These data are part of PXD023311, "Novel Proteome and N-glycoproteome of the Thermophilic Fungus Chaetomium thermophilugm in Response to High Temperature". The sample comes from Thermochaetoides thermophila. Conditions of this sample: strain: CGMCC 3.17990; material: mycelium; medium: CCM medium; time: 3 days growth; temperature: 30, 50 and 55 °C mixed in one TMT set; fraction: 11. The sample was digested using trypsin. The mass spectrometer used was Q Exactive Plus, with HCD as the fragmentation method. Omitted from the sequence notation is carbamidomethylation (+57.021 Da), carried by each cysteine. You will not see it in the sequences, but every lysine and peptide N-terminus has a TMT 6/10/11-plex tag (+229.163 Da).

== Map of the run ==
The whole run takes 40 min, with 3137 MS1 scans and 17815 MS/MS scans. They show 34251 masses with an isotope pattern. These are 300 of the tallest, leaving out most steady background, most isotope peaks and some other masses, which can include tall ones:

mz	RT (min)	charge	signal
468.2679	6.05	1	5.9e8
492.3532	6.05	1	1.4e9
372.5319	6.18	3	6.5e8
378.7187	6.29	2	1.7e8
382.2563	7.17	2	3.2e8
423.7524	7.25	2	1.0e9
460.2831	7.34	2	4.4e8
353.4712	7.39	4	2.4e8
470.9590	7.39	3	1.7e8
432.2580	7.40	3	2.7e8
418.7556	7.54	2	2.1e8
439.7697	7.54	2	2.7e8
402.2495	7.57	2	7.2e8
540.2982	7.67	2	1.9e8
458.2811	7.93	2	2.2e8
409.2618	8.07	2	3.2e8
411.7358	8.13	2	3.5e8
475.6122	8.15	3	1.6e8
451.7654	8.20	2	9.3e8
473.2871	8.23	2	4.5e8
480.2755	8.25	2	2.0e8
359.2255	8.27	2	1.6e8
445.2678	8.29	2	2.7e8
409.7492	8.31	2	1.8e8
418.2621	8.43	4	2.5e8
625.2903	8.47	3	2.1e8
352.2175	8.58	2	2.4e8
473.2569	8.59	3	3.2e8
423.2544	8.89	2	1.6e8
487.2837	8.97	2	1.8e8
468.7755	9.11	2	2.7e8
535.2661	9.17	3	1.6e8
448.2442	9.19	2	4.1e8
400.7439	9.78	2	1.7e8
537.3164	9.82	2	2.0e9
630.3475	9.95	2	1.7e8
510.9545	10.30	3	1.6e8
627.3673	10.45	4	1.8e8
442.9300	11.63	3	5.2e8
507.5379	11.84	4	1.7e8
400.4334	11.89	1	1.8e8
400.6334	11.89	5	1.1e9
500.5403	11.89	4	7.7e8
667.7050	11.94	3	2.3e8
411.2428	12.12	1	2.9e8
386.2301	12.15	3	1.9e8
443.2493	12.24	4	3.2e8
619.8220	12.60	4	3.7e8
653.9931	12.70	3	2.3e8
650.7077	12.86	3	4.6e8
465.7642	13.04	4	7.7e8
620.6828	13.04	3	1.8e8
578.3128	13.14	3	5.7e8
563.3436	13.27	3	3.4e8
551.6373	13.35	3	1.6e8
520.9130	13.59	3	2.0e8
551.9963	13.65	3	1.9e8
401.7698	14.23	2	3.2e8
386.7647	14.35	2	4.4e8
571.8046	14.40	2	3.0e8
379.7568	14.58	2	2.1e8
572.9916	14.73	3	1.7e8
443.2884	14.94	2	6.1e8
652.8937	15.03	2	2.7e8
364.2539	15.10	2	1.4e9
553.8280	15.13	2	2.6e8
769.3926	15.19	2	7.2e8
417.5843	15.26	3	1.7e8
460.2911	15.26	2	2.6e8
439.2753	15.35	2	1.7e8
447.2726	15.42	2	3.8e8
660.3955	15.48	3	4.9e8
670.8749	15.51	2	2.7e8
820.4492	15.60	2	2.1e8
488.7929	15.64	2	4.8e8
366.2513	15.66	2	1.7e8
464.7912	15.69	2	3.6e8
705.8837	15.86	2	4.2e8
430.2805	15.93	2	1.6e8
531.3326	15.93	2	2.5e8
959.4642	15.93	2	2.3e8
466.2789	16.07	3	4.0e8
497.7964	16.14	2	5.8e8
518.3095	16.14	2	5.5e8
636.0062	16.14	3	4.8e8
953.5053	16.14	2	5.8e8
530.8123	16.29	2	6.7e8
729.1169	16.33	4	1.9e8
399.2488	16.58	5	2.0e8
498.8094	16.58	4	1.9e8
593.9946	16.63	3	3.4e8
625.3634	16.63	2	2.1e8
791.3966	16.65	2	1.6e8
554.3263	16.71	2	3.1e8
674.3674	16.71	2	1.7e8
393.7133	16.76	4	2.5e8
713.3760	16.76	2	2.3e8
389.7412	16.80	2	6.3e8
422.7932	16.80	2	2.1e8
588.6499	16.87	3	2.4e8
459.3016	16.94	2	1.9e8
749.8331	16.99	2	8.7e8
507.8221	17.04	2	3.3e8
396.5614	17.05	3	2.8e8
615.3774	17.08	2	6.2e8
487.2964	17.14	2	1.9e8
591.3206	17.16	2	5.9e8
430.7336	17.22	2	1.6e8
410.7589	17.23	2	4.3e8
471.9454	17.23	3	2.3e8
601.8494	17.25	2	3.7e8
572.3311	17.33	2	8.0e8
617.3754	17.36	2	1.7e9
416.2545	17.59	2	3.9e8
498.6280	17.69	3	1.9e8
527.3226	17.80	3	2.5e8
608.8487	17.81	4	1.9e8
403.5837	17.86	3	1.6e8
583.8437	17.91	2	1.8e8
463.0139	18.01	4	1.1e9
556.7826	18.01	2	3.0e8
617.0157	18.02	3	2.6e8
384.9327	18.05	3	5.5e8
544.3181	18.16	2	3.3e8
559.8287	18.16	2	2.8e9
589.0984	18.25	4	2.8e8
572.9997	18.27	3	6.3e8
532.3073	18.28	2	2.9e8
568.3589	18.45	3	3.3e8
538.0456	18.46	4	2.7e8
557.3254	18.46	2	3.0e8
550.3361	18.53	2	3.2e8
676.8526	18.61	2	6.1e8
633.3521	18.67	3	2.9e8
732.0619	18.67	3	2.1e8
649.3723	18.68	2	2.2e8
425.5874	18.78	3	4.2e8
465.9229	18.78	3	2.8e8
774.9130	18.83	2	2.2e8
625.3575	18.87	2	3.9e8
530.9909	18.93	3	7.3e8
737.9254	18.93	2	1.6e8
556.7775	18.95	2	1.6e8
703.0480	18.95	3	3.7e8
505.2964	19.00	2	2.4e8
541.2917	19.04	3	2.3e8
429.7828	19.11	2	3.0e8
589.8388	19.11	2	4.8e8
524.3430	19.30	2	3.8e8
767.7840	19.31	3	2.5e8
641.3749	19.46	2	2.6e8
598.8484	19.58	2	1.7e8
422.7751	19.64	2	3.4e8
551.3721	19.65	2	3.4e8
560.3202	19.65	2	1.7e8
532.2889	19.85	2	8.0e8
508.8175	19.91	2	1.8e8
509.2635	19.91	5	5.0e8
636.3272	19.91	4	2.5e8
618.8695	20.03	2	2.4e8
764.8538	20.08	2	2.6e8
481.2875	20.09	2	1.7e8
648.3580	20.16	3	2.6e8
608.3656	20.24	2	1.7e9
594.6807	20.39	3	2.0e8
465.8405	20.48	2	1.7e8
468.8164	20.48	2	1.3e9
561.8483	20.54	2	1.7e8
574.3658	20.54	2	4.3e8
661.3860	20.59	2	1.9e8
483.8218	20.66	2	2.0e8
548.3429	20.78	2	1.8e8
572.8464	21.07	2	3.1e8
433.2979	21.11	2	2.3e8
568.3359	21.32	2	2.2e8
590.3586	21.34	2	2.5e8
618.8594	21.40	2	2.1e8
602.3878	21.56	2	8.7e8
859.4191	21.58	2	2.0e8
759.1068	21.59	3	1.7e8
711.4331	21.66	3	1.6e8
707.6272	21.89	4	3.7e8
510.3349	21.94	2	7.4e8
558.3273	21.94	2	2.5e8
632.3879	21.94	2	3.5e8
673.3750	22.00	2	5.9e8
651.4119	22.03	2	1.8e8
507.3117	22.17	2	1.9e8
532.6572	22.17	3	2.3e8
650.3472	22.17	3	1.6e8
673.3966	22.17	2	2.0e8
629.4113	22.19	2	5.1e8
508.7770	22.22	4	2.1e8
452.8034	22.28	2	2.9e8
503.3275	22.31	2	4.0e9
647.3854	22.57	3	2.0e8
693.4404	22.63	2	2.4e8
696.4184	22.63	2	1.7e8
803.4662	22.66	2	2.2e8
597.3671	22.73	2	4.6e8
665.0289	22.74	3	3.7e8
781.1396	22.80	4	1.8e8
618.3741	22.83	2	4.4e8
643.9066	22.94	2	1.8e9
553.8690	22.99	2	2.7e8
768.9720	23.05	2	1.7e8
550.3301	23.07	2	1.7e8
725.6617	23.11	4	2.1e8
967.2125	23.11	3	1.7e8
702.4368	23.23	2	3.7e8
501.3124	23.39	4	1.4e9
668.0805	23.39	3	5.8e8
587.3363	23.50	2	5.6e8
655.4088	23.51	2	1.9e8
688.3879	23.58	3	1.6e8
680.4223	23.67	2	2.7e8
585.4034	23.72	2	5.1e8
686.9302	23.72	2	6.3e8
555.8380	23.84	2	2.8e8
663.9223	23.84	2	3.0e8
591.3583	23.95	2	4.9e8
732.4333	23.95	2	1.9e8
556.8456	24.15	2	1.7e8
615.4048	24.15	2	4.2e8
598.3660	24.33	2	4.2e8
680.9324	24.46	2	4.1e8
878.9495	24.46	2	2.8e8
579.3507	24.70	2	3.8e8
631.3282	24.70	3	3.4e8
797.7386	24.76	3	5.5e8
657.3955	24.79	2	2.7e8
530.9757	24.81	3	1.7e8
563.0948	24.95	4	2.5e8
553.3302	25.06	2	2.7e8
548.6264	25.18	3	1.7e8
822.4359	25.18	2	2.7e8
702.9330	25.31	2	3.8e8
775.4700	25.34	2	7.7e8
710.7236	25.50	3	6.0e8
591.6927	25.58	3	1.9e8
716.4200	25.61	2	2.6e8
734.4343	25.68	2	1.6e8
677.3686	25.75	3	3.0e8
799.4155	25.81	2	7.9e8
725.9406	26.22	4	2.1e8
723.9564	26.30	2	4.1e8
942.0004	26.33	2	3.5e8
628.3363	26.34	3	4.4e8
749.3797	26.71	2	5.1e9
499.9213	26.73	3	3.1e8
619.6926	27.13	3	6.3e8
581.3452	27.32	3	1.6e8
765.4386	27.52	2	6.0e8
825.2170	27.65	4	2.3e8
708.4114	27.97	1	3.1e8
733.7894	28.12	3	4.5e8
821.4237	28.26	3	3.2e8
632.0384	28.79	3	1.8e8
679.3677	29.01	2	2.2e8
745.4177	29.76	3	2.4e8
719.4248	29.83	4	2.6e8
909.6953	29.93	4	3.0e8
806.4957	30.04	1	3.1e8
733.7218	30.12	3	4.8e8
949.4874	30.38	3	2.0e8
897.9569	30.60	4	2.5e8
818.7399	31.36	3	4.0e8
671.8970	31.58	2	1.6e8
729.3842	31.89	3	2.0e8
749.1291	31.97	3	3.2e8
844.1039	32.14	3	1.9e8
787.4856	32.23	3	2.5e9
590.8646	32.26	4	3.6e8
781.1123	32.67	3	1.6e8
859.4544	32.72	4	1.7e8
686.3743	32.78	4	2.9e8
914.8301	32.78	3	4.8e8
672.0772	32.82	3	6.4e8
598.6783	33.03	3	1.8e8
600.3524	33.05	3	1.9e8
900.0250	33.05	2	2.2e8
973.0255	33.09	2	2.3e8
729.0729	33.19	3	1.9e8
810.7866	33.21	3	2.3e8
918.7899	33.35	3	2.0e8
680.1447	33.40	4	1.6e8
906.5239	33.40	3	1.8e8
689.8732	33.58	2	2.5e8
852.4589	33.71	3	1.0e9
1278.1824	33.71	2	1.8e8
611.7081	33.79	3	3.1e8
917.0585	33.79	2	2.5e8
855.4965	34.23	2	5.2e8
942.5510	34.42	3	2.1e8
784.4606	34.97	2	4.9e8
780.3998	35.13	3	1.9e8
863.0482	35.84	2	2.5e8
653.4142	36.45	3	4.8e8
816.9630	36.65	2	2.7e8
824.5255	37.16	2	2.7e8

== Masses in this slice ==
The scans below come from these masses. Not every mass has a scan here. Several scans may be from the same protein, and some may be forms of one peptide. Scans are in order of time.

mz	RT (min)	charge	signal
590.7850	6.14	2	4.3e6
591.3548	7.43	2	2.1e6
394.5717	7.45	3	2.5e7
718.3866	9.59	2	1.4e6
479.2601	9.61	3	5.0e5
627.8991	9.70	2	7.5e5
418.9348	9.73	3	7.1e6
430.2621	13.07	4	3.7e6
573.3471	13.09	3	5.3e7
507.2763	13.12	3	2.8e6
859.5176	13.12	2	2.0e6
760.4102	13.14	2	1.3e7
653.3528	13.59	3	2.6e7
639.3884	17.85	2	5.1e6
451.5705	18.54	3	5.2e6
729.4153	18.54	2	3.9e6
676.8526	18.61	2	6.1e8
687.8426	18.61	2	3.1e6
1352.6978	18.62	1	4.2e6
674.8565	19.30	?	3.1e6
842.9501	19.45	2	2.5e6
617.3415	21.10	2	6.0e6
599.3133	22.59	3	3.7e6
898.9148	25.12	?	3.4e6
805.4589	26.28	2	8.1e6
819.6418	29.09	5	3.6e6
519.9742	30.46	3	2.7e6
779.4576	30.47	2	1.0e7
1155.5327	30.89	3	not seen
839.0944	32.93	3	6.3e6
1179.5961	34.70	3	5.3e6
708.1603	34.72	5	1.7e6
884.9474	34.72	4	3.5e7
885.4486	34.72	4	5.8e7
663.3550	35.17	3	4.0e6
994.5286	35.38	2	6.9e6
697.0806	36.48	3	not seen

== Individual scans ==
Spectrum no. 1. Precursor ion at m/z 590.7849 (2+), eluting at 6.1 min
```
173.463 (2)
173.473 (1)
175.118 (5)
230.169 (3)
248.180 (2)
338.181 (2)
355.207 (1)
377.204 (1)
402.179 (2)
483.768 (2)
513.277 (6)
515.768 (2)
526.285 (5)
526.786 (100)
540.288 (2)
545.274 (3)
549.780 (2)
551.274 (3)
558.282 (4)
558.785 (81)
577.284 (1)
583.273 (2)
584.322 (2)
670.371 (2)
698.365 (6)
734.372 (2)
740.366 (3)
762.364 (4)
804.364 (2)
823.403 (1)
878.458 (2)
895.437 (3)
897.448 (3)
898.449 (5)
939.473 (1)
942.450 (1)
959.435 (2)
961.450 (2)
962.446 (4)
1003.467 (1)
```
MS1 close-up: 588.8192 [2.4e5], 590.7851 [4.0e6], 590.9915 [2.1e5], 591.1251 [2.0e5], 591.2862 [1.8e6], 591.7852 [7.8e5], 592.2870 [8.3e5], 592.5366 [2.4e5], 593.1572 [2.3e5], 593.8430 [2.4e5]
Best match: M(ox)AEANPM(ox)R (90%)
Ions assigned: 175.118 (y1), 230.169 (tag ion), 355.207 (y3-CH4SO), 377.204 (b1), 402.179 (y3-NH3), 540.288 (y5-CH4SO), 558.785 (prec-CH4SO++), 577.284 (b3), 584.322 (b4-CH4SO), 698.365 (b5-CH4SO), 734.372 (a5), 740.366 (y7-CH4SO), 762.364 (b5), 804.364 (y7), 942.450 (b7-CH4SO)

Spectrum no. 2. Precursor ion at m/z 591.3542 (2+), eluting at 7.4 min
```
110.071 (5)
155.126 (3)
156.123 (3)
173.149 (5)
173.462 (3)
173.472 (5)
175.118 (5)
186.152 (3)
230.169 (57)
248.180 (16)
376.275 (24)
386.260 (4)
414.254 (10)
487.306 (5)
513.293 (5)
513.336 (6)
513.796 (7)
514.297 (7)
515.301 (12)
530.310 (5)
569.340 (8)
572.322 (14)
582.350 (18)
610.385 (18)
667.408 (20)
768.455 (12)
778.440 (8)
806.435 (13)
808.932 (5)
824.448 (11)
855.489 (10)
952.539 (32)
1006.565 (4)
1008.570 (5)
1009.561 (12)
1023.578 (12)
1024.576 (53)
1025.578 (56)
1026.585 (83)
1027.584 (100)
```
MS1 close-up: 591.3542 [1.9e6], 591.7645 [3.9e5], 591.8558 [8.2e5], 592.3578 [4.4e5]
Best match: PSTGPHK (99%)
Ions assigned: 110.071 (imm H), 230.169 (tag ion), 376.275 (y1), 386.260 (a2), 414.254 (b2), 487.306 (a3), 513.336 (y2), 515.301 (b3), 572.322 (b4), 582.350 (prec-H2O++), 610.385 (y3), 667.408 (y4), 768.455 (y5), 778.440 (a6), 806.435 (b6), 855.489 (y6)

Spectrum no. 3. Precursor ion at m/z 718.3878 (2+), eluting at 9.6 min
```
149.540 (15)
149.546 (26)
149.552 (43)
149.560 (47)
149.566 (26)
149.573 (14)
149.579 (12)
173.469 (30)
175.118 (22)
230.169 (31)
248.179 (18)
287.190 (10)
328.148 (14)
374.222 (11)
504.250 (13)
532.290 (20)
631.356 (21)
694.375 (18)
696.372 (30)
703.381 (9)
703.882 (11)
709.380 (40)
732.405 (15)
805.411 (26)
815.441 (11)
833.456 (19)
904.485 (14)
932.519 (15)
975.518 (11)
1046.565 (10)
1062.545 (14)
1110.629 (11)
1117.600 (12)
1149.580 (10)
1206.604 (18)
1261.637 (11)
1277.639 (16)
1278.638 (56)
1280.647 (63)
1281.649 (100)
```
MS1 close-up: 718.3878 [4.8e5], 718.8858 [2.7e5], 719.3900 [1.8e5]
Best match: GSSAVTTVGGAGSR (99%)
Ions assigned: 175.118 (y1), 230.169 (tag ion), 287.190 (b1), 374.222 (b2), 504.250 (y6), 532.290 (b4), 631.356 (b5), 709.380 (prec-H2O++), 732.405 (b6), 805.411 (y9), 815.441 (b7-H2O), 833.456 (b7), 904.485 (y10), 932.519 (b8), 975.518 (y11), 1046.565 (b10), 1062.545 (y12), 1117.600 (b11), 1149.580 (y13)

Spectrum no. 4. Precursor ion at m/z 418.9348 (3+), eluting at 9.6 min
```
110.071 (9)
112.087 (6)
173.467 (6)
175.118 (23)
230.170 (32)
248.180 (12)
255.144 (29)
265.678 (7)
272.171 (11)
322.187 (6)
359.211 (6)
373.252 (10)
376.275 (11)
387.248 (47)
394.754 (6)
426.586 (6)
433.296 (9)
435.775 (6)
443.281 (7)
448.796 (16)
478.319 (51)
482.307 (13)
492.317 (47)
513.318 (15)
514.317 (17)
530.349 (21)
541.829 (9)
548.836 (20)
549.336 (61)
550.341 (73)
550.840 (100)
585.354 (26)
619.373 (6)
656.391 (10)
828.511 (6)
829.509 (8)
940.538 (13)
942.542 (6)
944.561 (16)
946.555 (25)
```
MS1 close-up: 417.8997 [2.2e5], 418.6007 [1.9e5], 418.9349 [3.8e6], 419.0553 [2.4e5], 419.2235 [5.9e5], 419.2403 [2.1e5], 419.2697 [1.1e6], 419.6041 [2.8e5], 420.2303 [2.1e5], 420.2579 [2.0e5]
Best match: EGKPIPR (98%)
Ions assigned: 112.087 (imm R-NH3), 175.118 (y1), 230.170 (tag ion), 255.144 (y2-NH3), 272.171 (y2), 359.211 (b1), 387.248 (b3++), 435.775 (b4++), 448.796 (y6++), 482.307 (y4), 492.317 (b5++)

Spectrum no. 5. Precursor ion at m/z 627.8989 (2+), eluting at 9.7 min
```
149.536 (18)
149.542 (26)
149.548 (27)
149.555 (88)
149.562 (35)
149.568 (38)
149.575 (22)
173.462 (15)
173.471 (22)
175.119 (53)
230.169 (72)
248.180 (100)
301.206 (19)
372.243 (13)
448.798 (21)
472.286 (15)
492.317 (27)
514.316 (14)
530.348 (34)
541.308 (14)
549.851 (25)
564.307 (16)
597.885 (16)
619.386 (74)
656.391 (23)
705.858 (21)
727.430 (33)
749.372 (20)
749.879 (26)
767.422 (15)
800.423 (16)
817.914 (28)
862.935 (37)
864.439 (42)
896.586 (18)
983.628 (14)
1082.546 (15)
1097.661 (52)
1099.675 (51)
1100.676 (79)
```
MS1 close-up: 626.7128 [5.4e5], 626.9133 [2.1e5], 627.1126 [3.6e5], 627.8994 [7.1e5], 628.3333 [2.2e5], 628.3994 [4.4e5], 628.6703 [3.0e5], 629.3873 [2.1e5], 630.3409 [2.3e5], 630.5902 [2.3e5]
Same neutral mass as scan 4, in a different charge state and at about the same time. Shared peaks include scan 4's b5++, y1 and y6++.
Best match: EGKPIPR (80%)
Ions assigned: 175.119 (y1), 230.169 (tag ion), 448.798 (y6++), 492.317 (b5++), 619.386 (prec-NH3++), 896.586 (y6), 983.628 (b5)

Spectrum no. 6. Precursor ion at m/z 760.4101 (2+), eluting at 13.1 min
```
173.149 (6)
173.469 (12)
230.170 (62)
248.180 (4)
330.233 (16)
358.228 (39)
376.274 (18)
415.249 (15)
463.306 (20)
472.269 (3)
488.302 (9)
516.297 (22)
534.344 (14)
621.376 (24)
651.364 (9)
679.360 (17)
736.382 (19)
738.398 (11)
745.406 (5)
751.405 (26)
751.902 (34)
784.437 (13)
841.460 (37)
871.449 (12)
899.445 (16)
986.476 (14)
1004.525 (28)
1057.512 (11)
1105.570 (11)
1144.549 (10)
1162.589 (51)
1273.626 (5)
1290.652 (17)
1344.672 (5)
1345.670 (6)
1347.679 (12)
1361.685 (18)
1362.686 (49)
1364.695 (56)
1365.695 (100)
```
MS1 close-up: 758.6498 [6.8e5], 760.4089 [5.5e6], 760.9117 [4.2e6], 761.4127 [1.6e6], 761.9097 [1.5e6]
Best match: QGTYGYSASK (99%)
Ions assigned: 230.170 (tag ion), 330.233 (a1), 358.228 (b1), 376.274 (y1), 415.249 (b2), 463.306 (y2), 488.302 (a3), 516.297 (b3), 534.344 (y3), 621.376 (y4), 651.364 (a4), 679.360 (b4), 736.382 (b5), 751.405 (prec-H2O++), 751.902 (prec-NH3++), 784.437 (y5), 841.460 (y6), 871.449 (a6), 899.445 (b6), 986.476 (b7), 1004.525 (y7), 1057.512 (b8), 1105.570 (y8), 1144.549 (b9), 1162.589 (y9)

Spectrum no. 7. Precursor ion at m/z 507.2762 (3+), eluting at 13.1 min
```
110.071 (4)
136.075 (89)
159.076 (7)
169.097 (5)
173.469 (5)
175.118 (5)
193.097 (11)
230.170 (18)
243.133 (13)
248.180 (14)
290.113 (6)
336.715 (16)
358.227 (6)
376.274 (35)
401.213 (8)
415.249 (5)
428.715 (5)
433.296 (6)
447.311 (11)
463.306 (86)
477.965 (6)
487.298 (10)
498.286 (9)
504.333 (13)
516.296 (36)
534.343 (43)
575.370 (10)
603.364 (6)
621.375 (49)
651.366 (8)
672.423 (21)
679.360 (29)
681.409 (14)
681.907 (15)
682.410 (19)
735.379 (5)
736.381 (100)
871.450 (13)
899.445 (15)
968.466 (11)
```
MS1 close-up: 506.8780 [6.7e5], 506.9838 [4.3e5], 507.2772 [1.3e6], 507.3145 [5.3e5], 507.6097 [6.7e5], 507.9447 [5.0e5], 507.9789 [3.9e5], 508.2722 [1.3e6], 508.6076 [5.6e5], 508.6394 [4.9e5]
The same neutral mass as scan 6, at another charge and at about the same time. Recurring here: scan 6's b3, b4, b5, b6, y1, y2, y3 and y4.
Best match: QGTYGYSASK (99%)
Ions assigned: 136.075 (imm Y), 159.076 (internal-GT), 230.170 (tag ion), 358.227 (b1), 376.274 (y1), 415.249 (b2), 463.306 (y2), 498.286 (b3-H2O), 516.296 (b3), 534.343 (y3), 603.364 (y4-H2O), 621.375 (y4), 651.366 (a4), 679.360 (b4), 736.381 (b5), 871.450 (a6), 899.445 (b6), 968.466 (b7-H2O)

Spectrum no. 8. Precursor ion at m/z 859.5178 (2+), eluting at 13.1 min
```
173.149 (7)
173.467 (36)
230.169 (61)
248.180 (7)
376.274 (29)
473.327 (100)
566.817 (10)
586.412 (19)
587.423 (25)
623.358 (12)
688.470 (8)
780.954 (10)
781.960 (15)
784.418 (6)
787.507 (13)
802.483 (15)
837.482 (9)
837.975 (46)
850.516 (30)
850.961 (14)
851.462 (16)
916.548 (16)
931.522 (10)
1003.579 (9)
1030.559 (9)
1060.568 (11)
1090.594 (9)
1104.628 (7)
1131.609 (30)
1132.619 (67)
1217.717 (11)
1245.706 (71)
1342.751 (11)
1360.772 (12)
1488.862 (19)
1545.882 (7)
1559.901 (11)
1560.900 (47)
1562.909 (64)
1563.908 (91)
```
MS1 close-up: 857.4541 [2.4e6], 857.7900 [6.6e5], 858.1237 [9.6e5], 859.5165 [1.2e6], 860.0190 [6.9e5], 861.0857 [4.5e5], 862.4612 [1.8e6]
Best match: KAEESELPK (99%)
Ions assigned: 230.169 (tag ion), 376.274 (y1), 473.327 (y2), 566.817 (b6++), 586.412 (y3), 587.423 (b1), 623.358 (b7++), 787.507 (b3), 802.483 (y5), 850.516 (prec-H2O++), 916.548 (b4), 931.522 (y6), 1003.579 (b5), 1060.568 (y7), 1104.628 (a6), 1131.609 (y8), 1132.619 (b6), 1217.717 (a7), 1245.706 (b7), 1342.751 (b8)

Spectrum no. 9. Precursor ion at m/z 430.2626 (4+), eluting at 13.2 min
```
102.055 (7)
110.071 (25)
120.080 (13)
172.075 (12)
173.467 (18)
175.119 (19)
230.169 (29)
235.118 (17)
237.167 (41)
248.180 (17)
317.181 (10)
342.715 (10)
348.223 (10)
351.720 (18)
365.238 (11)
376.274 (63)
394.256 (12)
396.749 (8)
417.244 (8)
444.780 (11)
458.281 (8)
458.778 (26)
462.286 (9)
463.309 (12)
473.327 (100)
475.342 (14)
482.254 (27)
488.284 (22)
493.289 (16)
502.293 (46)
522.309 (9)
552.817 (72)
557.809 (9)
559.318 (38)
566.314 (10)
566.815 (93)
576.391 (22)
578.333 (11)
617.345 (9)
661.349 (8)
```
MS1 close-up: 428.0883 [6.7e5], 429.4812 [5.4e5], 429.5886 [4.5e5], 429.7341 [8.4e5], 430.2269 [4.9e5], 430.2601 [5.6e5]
The same neutral mass as scan 8, in a different charge state and at about the same time. The peaks in common include that scan's b6++, y1 and y2.
Best match: KAEESELPK (99%)
Ions assigned: 102.055 (imm E), 230.169 (tag ion), 237.167 (y2++), 376.274 (y1), 394.256 (b3++), 458.778 (b4++), 473.327 (y2), 493.289 (b5-H2O++), 502.293 (b5++), 557.809 (b6-H2O++), 566.815 (b6++)

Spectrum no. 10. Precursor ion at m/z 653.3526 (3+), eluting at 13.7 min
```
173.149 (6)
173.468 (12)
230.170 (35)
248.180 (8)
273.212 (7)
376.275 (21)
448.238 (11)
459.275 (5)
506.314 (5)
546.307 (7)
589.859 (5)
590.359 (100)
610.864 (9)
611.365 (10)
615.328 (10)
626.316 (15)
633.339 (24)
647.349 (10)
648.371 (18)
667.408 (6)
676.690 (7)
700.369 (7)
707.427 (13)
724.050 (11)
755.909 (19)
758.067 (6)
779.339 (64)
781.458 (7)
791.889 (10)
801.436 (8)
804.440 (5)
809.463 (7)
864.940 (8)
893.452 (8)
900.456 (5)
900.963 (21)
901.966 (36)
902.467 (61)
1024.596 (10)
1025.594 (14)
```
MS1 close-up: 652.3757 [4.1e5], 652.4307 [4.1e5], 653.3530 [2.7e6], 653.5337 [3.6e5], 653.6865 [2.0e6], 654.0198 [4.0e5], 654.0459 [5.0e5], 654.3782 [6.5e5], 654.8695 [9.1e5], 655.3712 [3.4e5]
Best match: W(diox)SEDPAYKDK (40%)
Ions assigned: 230.170 (tag ion), 376.275 (y1), 448.238 (b1), 506.314 (y4++), 590.359 (y6++), 647.349 (prec-H2O+++), 755.909 (y9++), 779.339 (b4), 791.889 (b9++), 804.440 (internal-PAYKD)

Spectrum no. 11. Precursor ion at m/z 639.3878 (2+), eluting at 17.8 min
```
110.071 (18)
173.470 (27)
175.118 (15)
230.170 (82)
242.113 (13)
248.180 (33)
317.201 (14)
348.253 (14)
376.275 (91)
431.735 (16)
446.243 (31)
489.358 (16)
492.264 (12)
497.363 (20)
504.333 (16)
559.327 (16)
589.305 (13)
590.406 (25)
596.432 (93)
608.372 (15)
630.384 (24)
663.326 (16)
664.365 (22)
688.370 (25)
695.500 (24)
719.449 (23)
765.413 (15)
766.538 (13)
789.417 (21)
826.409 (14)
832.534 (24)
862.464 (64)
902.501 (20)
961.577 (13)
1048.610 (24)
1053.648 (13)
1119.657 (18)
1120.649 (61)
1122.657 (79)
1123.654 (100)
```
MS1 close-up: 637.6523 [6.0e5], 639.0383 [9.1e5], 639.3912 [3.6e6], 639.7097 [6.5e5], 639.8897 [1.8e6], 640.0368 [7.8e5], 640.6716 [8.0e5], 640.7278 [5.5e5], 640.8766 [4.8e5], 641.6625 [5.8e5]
Best match: SEIETLK (99%)
Ions assigned: 230.170 (tag ion), 317.201 (b1), 376.275 (y1), 446.243 (b2), 489.358 (y2), 559.327 (b3), 590.406 (y3), 630.384 (prec-H2O++), 688.370 (b4), 719.449 (y4), 789.417 (b5), 832.534 (y5), 902.501 (b6), 961.577 (y6)

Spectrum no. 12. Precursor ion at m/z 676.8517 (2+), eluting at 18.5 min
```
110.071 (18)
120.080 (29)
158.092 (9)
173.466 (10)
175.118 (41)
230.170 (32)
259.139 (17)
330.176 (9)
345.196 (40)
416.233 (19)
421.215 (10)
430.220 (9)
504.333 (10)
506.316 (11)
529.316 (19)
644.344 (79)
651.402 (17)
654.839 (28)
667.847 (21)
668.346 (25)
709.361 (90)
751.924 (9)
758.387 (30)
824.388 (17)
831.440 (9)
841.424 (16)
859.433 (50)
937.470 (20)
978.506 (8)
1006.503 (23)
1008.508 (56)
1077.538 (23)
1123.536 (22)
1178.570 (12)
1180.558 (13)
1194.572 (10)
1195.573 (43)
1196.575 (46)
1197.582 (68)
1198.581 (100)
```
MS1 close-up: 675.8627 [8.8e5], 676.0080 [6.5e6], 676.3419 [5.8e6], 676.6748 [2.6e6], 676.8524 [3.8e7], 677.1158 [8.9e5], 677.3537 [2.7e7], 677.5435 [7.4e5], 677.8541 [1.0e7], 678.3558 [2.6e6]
Best match: DALDNTFATR (99%)
Ions assigned: 120.080 (imm F), 158.092 (y1-NH3), 175.118 (y1), 230.170 (tag ion), 259.139 (y2-NH3), 330.176 (y3-NH3), 345.196 (b1), 416.233 (b2), 529.316 (b3), 644.344 (b4), 667.847 (prec-H2O++), 668.346 (prec-H2O++ isotope), 709.361 (y6), 758.387 (b5), 824.388 (y7), 831.440 (a6), 841.424 (b6-H2O), 859.433 (b6), 937.470 (y8), 978.506 (a7), 1006.503 (b7), 1008.508 (y9), 1077.538 (b8)

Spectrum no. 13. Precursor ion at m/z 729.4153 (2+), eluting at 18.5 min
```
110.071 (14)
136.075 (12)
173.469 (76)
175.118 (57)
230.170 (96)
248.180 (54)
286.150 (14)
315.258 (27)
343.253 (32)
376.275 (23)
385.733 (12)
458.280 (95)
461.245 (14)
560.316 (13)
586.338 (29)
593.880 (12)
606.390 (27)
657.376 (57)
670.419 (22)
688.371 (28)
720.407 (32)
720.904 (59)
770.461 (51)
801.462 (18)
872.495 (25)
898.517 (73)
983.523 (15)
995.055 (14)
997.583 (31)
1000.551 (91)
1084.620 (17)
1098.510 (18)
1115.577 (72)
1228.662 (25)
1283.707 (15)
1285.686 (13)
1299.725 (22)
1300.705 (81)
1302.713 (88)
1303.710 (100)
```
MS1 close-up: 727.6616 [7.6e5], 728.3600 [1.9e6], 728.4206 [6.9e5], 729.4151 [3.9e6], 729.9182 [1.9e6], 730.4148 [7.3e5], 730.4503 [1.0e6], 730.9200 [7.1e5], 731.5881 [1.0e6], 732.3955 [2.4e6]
Best match: LDQAIQVSAQR (99%)
Ions assigned: 175.118 (y1), 230.170 (tag ion), 286.150 (y2-NH3), 315.258 (a1), 343.253 (b1), 458.280 (b2), 461.245 (y4), 560.316 (y5), 586.338 (b3), 657.376 (b4), 688.371 (y6), 720.407 (prec-H2O++), 720.904 (prec-NH3++), 770.461 (b5), 801.462 (y7), 872.495 (y8), 898.517 (b6), 983.523 (y9-NH3), 997.583 (b7), 1000.551 (y9), 1084.620 (b8), 1115.577 (y10), 1283.707 (b10)

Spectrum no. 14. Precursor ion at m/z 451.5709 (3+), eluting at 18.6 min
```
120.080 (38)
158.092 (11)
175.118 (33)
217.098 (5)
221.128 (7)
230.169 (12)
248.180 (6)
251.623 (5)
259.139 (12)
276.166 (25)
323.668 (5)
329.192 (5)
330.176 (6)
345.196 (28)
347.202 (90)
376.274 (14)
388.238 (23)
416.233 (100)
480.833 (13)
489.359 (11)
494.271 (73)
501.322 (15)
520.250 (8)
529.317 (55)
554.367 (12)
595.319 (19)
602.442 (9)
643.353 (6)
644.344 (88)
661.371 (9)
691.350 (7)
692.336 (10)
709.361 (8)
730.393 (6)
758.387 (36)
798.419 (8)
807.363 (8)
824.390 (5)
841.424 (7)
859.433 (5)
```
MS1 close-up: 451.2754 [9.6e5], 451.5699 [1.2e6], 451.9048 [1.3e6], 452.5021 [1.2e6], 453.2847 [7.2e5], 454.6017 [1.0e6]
The same neutral mass as scan 12, at another charge and at about the same time. Recurring here: that scan's b2, b3, b4, b5, b6, y1, y6 and y7.
Best match: DALDNTFATR (99%)
Ions assigned: 120.080 (imm F), 158.092 (y1-NH3), 175.118 (y1), 230.169 (tag ion), 259.139 (y2-NH3), 276.166 (y2), 329.192 (y3-H2O), 330.176 (y3-NH3), 345.196 (b1), 347.202 (y3), 388.238 (a2), 416.233 (b2), 494.271 (y4), 501.322 (a3), 529.317 (b3), 595.319 (y5), 644.344 (b4), 691.350 (y6-H2O), 692.336 (y6-NH3), 709.361 (y6), 730.393 (a5), 758.387 (b5), 807.363 (y7-NH3), 824.390 (y7), 841.424 (b6-H2O), 859.433 (b6)

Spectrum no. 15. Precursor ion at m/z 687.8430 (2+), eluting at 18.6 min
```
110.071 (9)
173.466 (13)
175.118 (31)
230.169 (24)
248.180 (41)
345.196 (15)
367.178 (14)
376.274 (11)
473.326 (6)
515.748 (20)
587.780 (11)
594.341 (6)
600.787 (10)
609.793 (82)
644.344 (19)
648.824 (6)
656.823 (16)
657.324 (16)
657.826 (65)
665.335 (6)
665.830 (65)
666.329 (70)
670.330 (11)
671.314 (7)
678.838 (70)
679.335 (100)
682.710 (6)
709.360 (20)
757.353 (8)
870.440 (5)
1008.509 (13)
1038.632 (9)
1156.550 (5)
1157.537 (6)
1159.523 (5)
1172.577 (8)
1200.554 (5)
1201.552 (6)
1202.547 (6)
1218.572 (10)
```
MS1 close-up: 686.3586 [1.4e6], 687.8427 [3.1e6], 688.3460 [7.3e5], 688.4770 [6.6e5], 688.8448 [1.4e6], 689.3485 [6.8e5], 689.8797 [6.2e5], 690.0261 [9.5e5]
Best match: no peptide assigned

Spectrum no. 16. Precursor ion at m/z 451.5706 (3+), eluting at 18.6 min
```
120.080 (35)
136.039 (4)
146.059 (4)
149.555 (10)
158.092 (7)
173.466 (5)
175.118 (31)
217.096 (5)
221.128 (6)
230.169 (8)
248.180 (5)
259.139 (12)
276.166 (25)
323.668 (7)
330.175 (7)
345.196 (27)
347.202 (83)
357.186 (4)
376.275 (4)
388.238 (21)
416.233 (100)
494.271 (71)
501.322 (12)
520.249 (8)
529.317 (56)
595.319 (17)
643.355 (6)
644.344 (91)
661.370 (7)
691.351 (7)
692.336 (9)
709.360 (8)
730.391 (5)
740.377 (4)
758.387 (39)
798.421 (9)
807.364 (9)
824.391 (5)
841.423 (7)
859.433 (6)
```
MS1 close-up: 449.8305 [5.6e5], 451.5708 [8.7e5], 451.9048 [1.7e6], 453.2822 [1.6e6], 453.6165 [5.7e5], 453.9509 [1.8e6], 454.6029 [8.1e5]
The same precursor as scan 14 and at about the same time. The peaks in common include scan 14's b6, y1, y2, y3, y4, y5, y6 and y7.
Best match: DALDNTFATR (99%)
Ions assigned: 120.080 (imm F), 158.092 (y1-NH3), 175.118 (y1), 230.169 (tag ion), 259.139 (y2-NH3), 276.166 (y2), 330.175 (y3-NH3), 345.196 (b1), 347.202 (y3), 388.238 (a2), 416.233 (b2), 494.271 (y4), 501.322 (a3), 529.317 (b3), 595.319 (y5), 644.344 (b4), 691.351 (y6-H2O), 692.336 (y6-NH3), 709.360 (y6), 730.391 (a5), 740.377 (b5-H2O), 758.387 (b5), 807.364 (y7-NH3), 824.391 (y7), 841.423 (b6-H2O), 859.433 (b6)

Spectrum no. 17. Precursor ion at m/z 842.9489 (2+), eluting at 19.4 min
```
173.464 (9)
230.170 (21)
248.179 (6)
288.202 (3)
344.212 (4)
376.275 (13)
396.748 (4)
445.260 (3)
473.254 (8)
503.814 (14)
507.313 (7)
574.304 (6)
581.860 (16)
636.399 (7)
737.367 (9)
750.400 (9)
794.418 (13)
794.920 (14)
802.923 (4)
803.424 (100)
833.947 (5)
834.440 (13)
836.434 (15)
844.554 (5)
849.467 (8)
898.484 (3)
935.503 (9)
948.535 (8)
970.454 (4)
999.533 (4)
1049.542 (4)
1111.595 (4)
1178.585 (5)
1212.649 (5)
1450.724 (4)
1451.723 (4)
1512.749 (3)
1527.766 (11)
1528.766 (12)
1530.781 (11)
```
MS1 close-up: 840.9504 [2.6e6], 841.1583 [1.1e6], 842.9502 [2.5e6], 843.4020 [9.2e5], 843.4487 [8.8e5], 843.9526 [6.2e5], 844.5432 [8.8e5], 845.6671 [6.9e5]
Best match: NETYVVNEMK (99%)
Ions assigned: 230.170 (tag ion), 344.212 (b1), 376.275 (y1), 445.260 (a2), 473.254 (b2), 507.313 (y2), 574.304 (b3), 737.367 (b4), 750.400 (y4), 833.947 (prec-H2O++), 834.440 (prec-NH3++), 836.434 (b5), 849.467 (y5), 935.503 (b6), 948.535 (y6), 1049.542 (b7), 1111.595 (y7), 1178.585 (b8), 1212.649 (y8)

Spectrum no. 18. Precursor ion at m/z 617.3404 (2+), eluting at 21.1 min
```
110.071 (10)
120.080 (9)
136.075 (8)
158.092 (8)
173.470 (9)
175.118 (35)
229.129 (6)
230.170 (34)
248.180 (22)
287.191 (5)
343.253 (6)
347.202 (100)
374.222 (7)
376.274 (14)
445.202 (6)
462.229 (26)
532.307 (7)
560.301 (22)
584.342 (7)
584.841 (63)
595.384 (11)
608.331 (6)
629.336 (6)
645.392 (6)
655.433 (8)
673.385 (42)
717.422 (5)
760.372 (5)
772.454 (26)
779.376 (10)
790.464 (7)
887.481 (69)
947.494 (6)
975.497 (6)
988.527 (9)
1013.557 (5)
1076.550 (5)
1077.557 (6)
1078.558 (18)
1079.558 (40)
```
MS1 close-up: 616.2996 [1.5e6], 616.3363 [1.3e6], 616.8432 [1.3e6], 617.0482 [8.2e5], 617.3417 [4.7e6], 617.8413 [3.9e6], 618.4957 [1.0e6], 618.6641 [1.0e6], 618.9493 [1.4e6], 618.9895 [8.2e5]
Best match: GSWLVN(deam)TAR (99%)
Ions assigned: 158.092 (y1-NH3), 175.118 (y1), 229.129 (y2-NH3), 230.170 (tag ion), 287.191 (b1), 347.202 (y3), 374.222 (b2), 445.202 (y4-NH3), 462.229 (y4), 532.307 (a3), 560.301 (b3), 608.331 (prec-H2O++), 645.392 (a4), 673.385 (b4), 772.454 (b5), 887.481 (b6), 947.494 (y8), 988.527 (b7)

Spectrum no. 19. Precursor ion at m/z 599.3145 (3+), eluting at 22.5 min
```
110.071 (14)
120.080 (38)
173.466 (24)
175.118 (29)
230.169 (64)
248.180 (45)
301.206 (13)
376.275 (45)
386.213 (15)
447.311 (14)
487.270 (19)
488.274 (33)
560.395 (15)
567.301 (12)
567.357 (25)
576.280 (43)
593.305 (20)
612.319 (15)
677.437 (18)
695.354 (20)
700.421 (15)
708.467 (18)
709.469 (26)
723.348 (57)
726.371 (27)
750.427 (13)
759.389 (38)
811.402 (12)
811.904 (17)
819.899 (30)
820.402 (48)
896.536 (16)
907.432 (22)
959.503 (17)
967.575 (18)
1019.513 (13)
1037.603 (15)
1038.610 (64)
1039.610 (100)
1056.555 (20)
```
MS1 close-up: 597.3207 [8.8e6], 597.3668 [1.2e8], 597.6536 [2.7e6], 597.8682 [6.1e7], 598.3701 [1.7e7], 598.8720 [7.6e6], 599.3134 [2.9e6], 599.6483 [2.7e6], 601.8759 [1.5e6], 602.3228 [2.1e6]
Best match: DSSGFPSIFSRPNR (99%)
Ions assigned: 120.080 (imm F), 175.118 (y1), 230.169 (tag ion), 386.213 (y3), 576.280 (b4), 593.305 (prec-H2O+++), 612.319 (y5-NH3), 695.354 (a5), 723.348 (b5), 726.371 (y13++), 759.389 (y6-NH3), 811.402 (b13++), 811.904 (b13++ isotope), 820.402 (b6), 907.432 (b7), 959.503 (y8-NH3), 1056.555 (y9-NH3)

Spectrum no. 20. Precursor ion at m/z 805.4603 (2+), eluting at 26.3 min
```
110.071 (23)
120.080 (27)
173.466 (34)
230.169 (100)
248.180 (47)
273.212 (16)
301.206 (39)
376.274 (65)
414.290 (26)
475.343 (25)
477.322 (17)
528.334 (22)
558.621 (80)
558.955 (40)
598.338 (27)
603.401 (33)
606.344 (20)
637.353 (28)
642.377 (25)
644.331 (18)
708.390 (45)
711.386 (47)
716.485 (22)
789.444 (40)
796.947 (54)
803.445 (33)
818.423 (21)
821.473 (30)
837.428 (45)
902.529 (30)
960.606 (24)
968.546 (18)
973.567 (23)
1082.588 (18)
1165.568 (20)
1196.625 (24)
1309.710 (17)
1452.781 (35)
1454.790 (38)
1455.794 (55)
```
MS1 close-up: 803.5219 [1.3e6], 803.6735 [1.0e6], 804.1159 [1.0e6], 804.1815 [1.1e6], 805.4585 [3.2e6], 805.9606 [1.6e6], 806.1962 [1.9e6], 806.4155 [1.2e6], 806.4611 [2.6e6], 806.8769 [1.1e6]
Best match: ALNNFLACTK (99%)
Ions assigned: 120.080 (imm F), 230.169 (tag ion), 273.212 (a1), 301.206 (b1), 376.274 (y1), 414.290 (b2), 477.322 (y2), 528.334 (b3), 637.353 (y3), 642.377 (b4), 708.390 (y4), 789.444 (b5), 796.947 (prec-NH3++), 821.473 (y5), 902.529 (b6), 968.546 (y6), 973.567 (b7), 1082.588 (y7), 1196.625 (y8), 1309.710 (y9)

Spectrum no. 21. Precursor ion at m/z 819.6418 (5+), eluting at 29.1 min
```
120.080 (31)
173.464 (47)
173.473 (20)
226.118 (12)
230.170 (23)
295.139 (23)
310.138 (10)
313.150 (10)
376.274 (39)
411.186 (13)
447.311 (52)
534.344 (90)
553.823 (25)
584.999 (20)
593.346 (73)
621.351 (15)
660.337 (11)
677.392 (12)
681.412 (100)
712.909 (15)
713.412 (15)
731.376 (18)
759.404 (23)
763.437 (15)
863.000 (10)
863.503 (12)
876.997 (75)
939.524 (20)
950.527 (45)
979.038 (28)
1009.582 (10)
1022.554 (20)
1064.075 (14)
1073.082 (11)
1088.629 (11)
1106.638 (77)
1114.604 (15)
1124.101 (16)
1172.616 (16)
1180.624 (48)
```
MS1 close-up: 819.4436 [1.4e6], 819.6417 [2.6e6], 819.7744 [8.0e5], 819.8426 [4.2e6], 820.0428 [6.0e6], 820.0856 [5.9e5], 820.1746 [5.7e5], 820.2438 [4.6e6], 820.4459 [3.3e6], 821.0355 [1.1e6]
Best match: no confident match

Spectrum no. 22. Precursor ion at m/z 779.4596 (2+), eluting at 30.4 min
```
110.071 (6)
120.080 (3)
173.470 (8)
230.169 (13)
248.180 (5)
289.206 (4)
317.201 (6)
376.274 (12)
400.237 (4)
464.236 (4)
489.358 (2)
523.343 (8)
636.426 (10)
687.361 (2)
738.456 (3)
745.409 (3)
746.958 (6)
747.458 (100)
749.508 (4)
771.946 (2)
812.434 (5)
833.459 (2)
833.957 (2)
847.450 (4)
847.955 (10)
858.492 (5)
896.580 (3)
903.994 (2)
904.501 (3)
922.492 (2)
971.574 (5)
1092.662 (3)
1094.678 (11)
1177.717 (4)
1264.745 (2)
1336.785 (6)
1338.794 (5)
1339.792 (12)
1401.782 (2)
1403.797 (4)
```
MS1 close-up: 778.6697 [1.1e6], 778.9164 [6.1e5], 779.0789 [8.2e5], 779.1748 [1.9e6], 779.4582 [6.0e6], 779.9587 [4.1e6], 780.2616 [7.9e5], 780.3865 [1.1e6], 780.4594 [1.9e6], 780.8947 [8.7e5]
Best match: SM(ox)PTFIIFK (99%)
Ions assigned: 120.080 (imm F), 230.169 (tag ion), 289.206 (a1), 317.201 (b1), 376.274 (y1), 400.237 (b2-CH4SO), 464.236 (b2), 523.343 (y2), 636.426 (y3), 745.409 (b5-CH4SO), 747.458 (prec-CH4SO++), 749.508 (y4), 858.492 (b6-CH4SO), 896.580 (y5), 922.492 (b6), 971.574 (b7-CH4SO), 1094.678 (y7), 1177.717 (y8-CH4SO)

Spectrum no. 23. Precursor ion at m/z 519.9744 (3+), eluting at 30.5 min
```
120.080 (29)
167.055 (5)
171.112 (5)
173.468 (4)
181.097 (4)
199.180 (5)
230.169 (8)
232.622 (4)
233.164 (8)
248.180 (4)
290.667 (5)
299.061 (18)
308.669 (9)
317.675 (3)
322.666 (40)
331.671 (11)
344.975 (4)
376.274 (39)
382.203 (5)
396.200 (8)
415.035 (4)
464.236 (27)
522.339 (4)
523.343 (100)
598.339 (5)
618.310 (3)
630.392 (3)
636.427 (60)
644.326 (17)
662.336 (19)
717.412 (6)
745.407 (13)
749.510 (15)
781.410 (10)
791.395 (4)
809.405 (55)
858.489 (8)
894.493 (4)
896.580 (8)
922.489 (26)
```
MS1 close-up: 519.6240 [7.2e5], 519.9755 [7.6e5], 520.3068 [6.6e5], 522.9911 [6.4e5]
Same neutral mass as scan 22, at another charge and at about the same time. The peaks in common include that scan's b2, b6, y1, y2, y3, y4 and y5.
Best match: SM(ox)PTFIIFK (99%)
Ions assigned: 120.080 (imm F), 230.169 (tag ion), 376.274 (y1), 464.236 (b2), 523.343 (y2), 598.339 (b4-CH4SO), 636.427 (y3), 644.326 (b4-H2O), 662.336 (b4), 745.407 (b5-CH4SO), 749.510 (y4), 781.410 (a5), 791.395 (b5-H2O), 809.405 (b5), 858.489 (b6-CH4SO), 894.493 (a6), 896.580 (y5), 922.489 (b6)

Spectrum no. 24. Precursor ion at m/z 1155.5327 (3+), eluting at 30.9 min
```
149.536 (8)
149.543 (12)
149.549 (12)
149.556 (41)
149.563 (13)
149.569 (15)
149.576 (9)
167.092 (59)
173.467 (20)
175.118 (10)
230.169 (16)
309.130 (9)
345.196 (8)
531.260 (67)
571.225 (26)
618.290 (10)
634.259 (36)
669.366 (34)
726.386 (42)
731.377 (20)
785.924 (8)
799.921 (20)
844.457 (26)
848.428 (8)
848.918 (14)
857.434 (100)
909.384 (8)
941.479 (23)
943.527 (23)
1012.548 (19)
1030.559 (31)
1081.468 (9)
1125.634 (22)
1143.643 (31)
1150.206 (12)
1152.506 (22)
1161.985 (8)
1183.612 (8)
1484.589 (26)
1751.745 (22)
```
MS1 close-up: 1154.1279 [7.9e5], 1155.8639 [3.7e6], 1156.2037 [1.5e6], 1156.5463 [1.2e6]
Best match: no reliable match

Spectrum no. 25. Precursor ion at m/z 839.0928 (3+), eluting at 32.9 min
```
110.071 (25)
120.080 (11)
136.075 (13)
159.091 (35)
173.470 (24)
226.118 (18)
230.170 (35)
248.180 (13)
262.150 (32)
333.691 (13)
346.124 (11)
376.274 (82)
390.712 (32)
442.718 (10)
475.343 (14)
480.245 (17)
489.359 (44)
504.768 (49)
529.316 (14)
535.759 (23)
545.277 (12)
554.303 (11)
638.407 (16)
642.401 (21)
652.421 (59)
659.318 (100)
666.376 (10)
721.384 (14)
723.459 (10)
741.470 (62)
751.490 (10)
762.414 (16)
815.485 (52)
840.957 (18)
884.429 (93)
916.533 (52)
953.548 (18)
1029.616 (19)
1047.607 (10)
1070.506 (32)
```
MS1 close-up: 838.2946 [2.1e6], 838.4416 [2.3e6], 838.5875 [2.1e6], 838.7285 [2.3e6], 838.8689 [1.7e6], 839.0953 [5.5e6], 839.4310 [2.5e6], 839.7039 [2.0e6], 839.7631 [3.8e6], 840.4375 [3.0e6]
Best match: DEANPQWSEEALTYYLK (99%)
Ions assigned: 136.075 (imm Y), 159.091 (imm W), 226.118 (internal-PQ), 230.170 (tag ion), 346.124 (internal-SEE), 376.274 (y1), 489.359 (y2), 545.277 (b3), 652.421 (y3), 659.318 (b4), 815.485 (y4), 884.429 (b6), 916.533 (y5), 1029.616 (y6), 1070.506 (b7)
Likely interfering peptide: TPITVPPGVELQVSDLYVK (3+, m/z 838.49): 475.343 (y2), 638.407 (y3), 642.401 (b4), 741.470 (b5), 751.490 (y4), 953.548 (y6)

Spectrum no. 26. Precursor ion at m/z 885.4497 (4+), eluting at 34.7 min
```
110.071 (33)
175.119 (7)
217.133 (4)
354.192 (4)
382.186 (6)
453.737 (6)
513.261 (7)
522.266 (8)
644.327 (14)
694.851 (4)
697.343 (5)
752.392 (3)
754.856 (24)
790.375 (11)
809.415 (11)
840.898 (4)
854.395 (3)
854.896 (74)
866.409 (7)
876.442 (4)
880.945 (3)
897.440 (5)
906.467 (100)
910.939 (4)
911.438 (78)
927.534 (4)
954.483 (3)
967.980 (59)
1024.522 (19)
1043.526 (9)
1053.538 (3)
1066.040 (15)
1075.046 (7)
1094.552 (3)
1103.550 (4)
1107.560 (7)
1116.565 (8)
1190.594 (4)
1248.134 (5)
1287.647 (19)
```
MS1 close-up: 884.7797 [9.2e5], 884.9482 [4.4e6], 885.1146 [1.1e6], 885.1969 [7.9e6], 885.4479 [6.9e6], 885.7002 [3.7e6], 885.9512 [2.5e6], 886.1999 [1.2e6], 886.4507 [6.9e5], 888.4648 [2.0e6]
Best match: EGSTFDRELEDAEIIITTPFHPGYLTAER at M+2 (99%)
Ions assigned: 110.071 (imm H), 175.119 (y1), 382.186 (internal-PFH), 453.737 (y8++), 513.261 (y9-H2O++), 522.266 (y9++), 644.327 (y11++), 694.851 (y12++), 697.343 (b10++), 752.392 (y6), 754.856 (b11++), 790.375 (b12++), 809.415 (y7), 854.896 (b13++), 866.409 (b6), 906.467 (y8), 911.438 (b14++), 967.980 (b15++), 1024.522 (b16++), 1043.526 (y9), 1066.040 (b17-H2O++), 1075.046 (b17++), 1116.565 (b18-H2O++), 1190.594 (y10), 1287.647 (y11)

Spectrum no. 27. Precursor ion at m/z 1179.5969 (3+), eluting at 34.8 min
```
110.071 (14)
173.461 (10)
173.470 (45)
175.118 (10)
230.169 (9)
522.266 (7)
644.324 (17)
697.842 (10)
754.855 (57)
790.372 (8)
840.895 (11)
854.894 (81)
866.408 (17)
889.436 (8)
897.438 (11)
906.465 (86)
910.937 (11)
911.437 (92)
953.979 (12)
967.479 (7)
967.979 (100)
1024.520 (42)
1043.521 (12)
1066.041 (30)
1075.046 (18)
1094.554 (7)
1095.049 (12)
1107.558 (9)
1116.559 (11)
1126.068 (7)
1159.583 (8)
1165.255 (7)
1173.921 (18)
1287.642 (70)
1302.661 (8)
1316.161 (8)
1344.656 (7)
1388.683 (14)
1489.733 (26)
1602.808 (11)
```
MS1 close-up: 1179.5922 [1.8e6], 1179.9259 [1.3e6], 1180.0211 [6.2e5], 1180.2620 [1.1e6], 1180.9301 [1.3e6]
Best match: EGSTFDRELEDAEIIITTPFHPGYLTAER (90%)
Ions assigned: 110.071 (imm H), 175.118 (y1), 230.169 (tag ion), 522.266 (y9++), 644.324 (y11++), 754.855 (b11++), 790.372 (b12++), 854.894 (b13++), 866.408 (b6), 889.436 (y8-NH3), 906.465 (y8), 911.437 (b14++), 967.979 (b15++), 1024.520 (b16++), 1043.521 (y9), 1066.041 (b17-H2O++), 1075.046 (b17++), 1116.559 (b18-H2O++), 1173.921 (prec-NH3+++), 1287.642 (y11), 1316.161 (b21++), 1388.683 (y12), 1489.733 (y13), 1602.808 (y14)

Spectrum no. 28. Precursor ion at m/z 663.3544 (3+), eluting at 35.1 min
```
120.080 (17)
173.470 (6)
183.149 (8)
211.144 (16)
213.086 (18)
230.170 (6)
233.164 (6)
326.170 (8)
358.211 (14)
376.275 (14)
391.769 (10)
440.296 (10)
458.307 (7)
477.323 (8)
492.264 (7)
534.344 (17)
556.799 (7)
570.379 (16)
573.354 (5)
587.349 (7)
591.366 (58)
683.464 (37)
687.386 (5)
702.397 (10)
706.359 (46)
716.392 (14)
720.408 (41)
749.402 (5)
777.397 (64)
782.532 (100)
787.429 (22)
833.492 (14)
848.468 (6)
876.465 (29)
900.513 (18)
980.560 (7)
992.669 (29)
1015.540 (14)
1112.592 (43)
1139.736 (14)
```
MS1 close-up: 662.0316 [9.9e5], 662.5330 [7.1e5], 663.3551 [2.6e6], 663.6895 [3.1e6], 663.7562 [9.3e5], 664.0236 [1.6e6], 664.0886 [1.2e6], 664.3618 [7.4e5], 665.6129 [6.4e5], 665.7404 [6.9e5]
Best match: FDVDAVPDLAQ(deam)ELGIR (99%)
Ions assigned: 120.080 (imm F), 230.170 (tag ion), 326.170 (internal-PDL), 440.296 (y4-H2O), 458.307 (y4), 492.264 (b2), 556.799 (y10++), 587.349 (y5), 706.359 (b4), 716.392 (y6), 749.402 (a5), 777.397 (b5), 787.429 (y7), 848.468 (a6), 876.465 (b6), 900.513 (y8), 1015.540 (y9), 1112.592 (y10)

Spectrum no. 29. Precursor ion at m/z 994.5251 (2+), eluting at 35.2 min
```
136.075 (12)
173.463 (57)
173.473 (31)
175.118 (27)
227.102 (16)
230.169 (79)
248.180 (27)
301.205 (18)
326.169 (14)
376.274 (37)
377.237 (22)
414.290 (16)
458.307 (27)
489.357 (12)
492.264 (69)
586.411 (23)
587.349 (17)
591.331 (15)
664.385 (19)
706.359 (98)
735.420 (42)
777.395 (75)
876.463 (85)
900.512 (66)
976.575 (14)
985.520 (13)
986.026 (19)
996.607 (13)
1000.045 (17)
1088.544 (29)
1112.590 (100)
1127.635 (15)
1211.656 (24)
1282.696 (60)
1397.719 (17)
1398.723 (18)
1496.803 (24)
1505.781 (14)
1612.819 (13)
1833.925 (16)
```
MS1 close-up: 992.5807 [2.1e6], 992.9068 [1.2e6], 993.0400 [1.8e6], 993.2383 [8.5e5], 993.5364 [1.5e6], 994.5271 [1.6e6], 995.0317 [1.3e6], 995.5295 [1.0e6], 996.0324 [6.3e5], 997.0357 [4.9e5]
The same neutral mass as scan 28, in a different charge state and at about the same time. The peaks in common include scan 28's b2, b4, b5, b6, y4, y5, y8 and y10.
Best match: FDVDAVPDLAQ(deam)ELGIR (95%)
Ions assigned: 175.118 (y1), 230.169 (tag ion), 326.169 (internal-PDL), 377.237 (b1), 458.307 (y4), 492.264 (b2), 587.349 (y5), 591.331 (b3), 706.359 (b4), 777.395 (b5), 876.463 (b6), 900.512 (y8), 985.520 (prec-H2O++), 986.026 (prec-H2O++ isotope), 1088.544 (b8), 1112.590 (y10), 1211.656 (y11), 1282.696 (y12), 1397.719 (y13), 1398.723 (y13 isotope), 1496.803 (y14)

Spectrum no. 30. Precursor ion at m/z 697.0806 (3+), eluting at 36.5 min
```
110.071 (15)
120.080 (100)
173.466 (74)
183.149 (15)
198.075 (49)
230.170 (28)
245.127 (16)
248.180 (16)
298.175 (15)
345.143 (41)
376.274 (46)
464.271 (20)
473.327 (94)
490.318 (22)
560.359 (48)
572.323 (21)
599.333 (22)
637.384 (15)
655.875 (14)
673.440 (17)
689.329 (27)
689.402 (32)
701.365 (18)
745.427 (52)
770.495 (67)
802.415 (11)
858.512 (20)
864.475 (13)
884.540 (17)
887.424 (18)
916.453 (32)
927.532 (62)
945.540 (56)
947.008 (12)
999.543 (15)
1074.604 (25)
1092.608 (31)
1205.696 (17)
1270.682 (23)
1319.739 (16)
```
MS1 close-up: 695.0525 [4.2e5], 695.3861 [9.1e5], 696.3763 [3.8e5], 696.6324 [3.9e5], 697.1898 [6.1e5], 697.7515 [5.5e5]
Best match: SLLSDLSFLNPLSPK (99%)
Ions assigned: 120.080 (imm F), 230.170 (tag ion), 298.175 (internal-PLS), 376.274 (y1), 473.327 (y2), 560.359 (y3), 673.440 (y4), 745.427 (b5), 770.495 (y5), 858.512 (b6), 884.540 (y6), 927.532 (b7-H2O), 945.540 (b7), 1074.604 (b8-H2O), 1092.608 (b8), 1205.696 (b9), 1319.739 (b10)

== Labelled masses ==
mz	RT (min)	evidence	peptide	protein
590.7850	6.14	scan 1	M(ox)AEANPM(ox)R	Reductase-like protein (G0SGZ3)
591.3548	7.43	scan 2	PSTGPHK	40S ribosomal protein S4 (G0S1A6)
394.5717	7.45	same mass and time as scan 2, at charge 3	PSTGPHK	40S ribosomal protein S4 (G0S1A6)
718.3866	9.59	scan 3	GSSAVTTVGGAGSR	Chromo domain-containing protein (G0S7J6)
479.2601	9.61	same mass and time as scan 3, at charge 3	GSSAVTTVGGAGSR	Chromo domain-containing protein (G0S7J6)
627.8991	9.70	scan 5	EGKPIPR (uncertain)	tRNA pseudouridine(55) synthase (G0SE35), if the peptide is right
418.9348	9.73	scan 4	EGKPIPR	tRNA pseudouridine(55) synthase (G0SE35)
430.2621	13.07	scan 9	KAEESELPK	ATP-dependent RNA helicase (G0S5I5)
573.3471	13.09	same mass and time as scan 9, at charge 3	KAEESELPK	ATP-dependent RNA helicase (G0S5I5)
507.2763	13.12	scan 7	QGTYGYSASK	Reductase-like protein (G0SGZ3)
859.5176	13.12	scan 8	KAEESELPK	ATP-dependent RNA helicase (G0S5I5)
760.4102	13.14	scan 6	QGTYGYSASK	Reductase-like protein (G0SGZ3)
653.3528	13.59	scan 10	W(diox)SEDPAYKDK (only a guess)	Thioredoxin (G0S7P1), if the peptide is right
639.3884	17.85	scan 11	SEIETLK	Chromo domain-containing protein (G0S7J6)
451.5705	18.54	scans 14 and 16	DALDNTFATR	40S ribosomal protein S4 (G0S1A6)
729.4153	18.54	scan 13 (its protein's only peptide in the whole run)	LDQAIQVSAQR	ABC transporter domain-containing protein (G0SA53) (rests on one peptide)
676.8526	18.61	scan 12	DALDNTFATR	40S ribosomal protein S4 (G0S1A6)
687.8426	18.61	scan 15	unknown	-
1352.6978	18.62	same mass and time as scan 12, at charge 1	DALDNTFATR	40S ribosomal protein S4 (G0S1A6)
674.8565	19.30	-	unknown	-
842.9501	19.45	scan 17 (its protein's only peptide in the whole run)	NETYVVNEMK	Actin-like protein (G0S9Q2) (rests on one peptide)
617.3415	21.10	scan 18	GSWLVN(deam)TAR	FDH
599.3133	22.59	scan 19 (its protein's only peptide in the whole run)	DSSGFPSIFSRPNR	Pumilio domain-containing protein (G0RZ87) (rests on one peptide)
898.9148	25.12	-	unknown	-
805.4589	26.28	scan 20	ALNNFLACTK	tRNA pseudouridine(55) synthase (G0SE35)
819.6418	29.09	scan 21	unknown	-
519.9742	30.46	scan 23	SM(ox)PTFIIFK	Thioredoxin (G0S7P1)
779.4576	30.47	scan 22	SM(ox)PTFIIFK	Thioredoxin (G0S7P1)
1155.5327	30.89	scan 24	unknown	-
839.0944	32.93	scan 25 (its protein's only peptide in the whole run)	DEANPQWSEEALTYYLK	Hexaprenyl pyrophosphate synthetase-like protein (G0S2C3) (rests on one peptide)
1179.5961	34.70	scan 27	EGSTFDRELEDAEIIITTPFHPGYLTAER	FDH
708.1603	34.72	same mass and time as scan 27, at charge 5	EGSTFDRELEDAEIIITTPFHPGYLTAER	FDH
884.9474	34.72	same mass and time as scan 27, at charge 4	EGSTFDRELEDAEIIITTPFHPGYLTAER	FDH
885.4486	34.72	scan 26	EGSTFDRELEDAEIIITTPFHPGYLTAER at M+2	FDH
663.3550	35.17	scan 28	FDVDAVPDLAQ(deam)ELGIR	Thioredoxin (G0S7P1)
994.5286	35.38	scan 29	FDVDAVPDLAQ(deam)ELGIR	Thioredoxin (G0S7P1)
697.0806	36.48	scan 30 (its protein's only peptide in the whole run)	SLLSDLSFLNPLSPK	von willebrand factor (VWF) type A domain-containing protein (G0S6B4) (rests on one peptide)

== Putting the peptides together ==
- Scans 1, 6 and 7: 2 peptides of Reductase-like protein (CTHT_0068090, G0SGZ3, Chaetomium thermophilum). These scans cover residues 175-184 and 231-238 of its 282 residues.
- Scans 2, 12, 14 and 16: 2 peptides of 40S ribosomal protein S4 (CTHT_0012920, G0S1A6, Chaetomium thermophilum). These scans cover residues 31-37 and 212-221 of its 264 residues.
- Scans 3 and 11: 2 peptides of Chromo domain-containing protein (CTHT_0028380, G0S7J6, Chaetomium thermophilum). These scans cover residues 1090-1096 and 1259-1272 of its 1322 residues.
- Scans 4 and 20: 2 peptides of tRNA pseudouridine(55) synthase (CTHT_0062270, G0SE35, Chaetomium thermophilum). These scans cover residues 95-104 and 173-179 of its 454 residues. Scan 5 may belong here too.
- Scans 18, 26 and 27: 2 peptides of Formate dehydrogenase (FDH, G0SGU4, Chaetomium thermophilum). These scans cover residues 51-79 and 251-259 of its 370 residues.
- Scans 22, 23, 28 and 29: 2 peptides of Thioredoxin (CTHT_0037020, G0S7P1, Chaetomium thermophilum). These scans cover residues 59-83 of its 109 residues. Scan 10 may belong here too.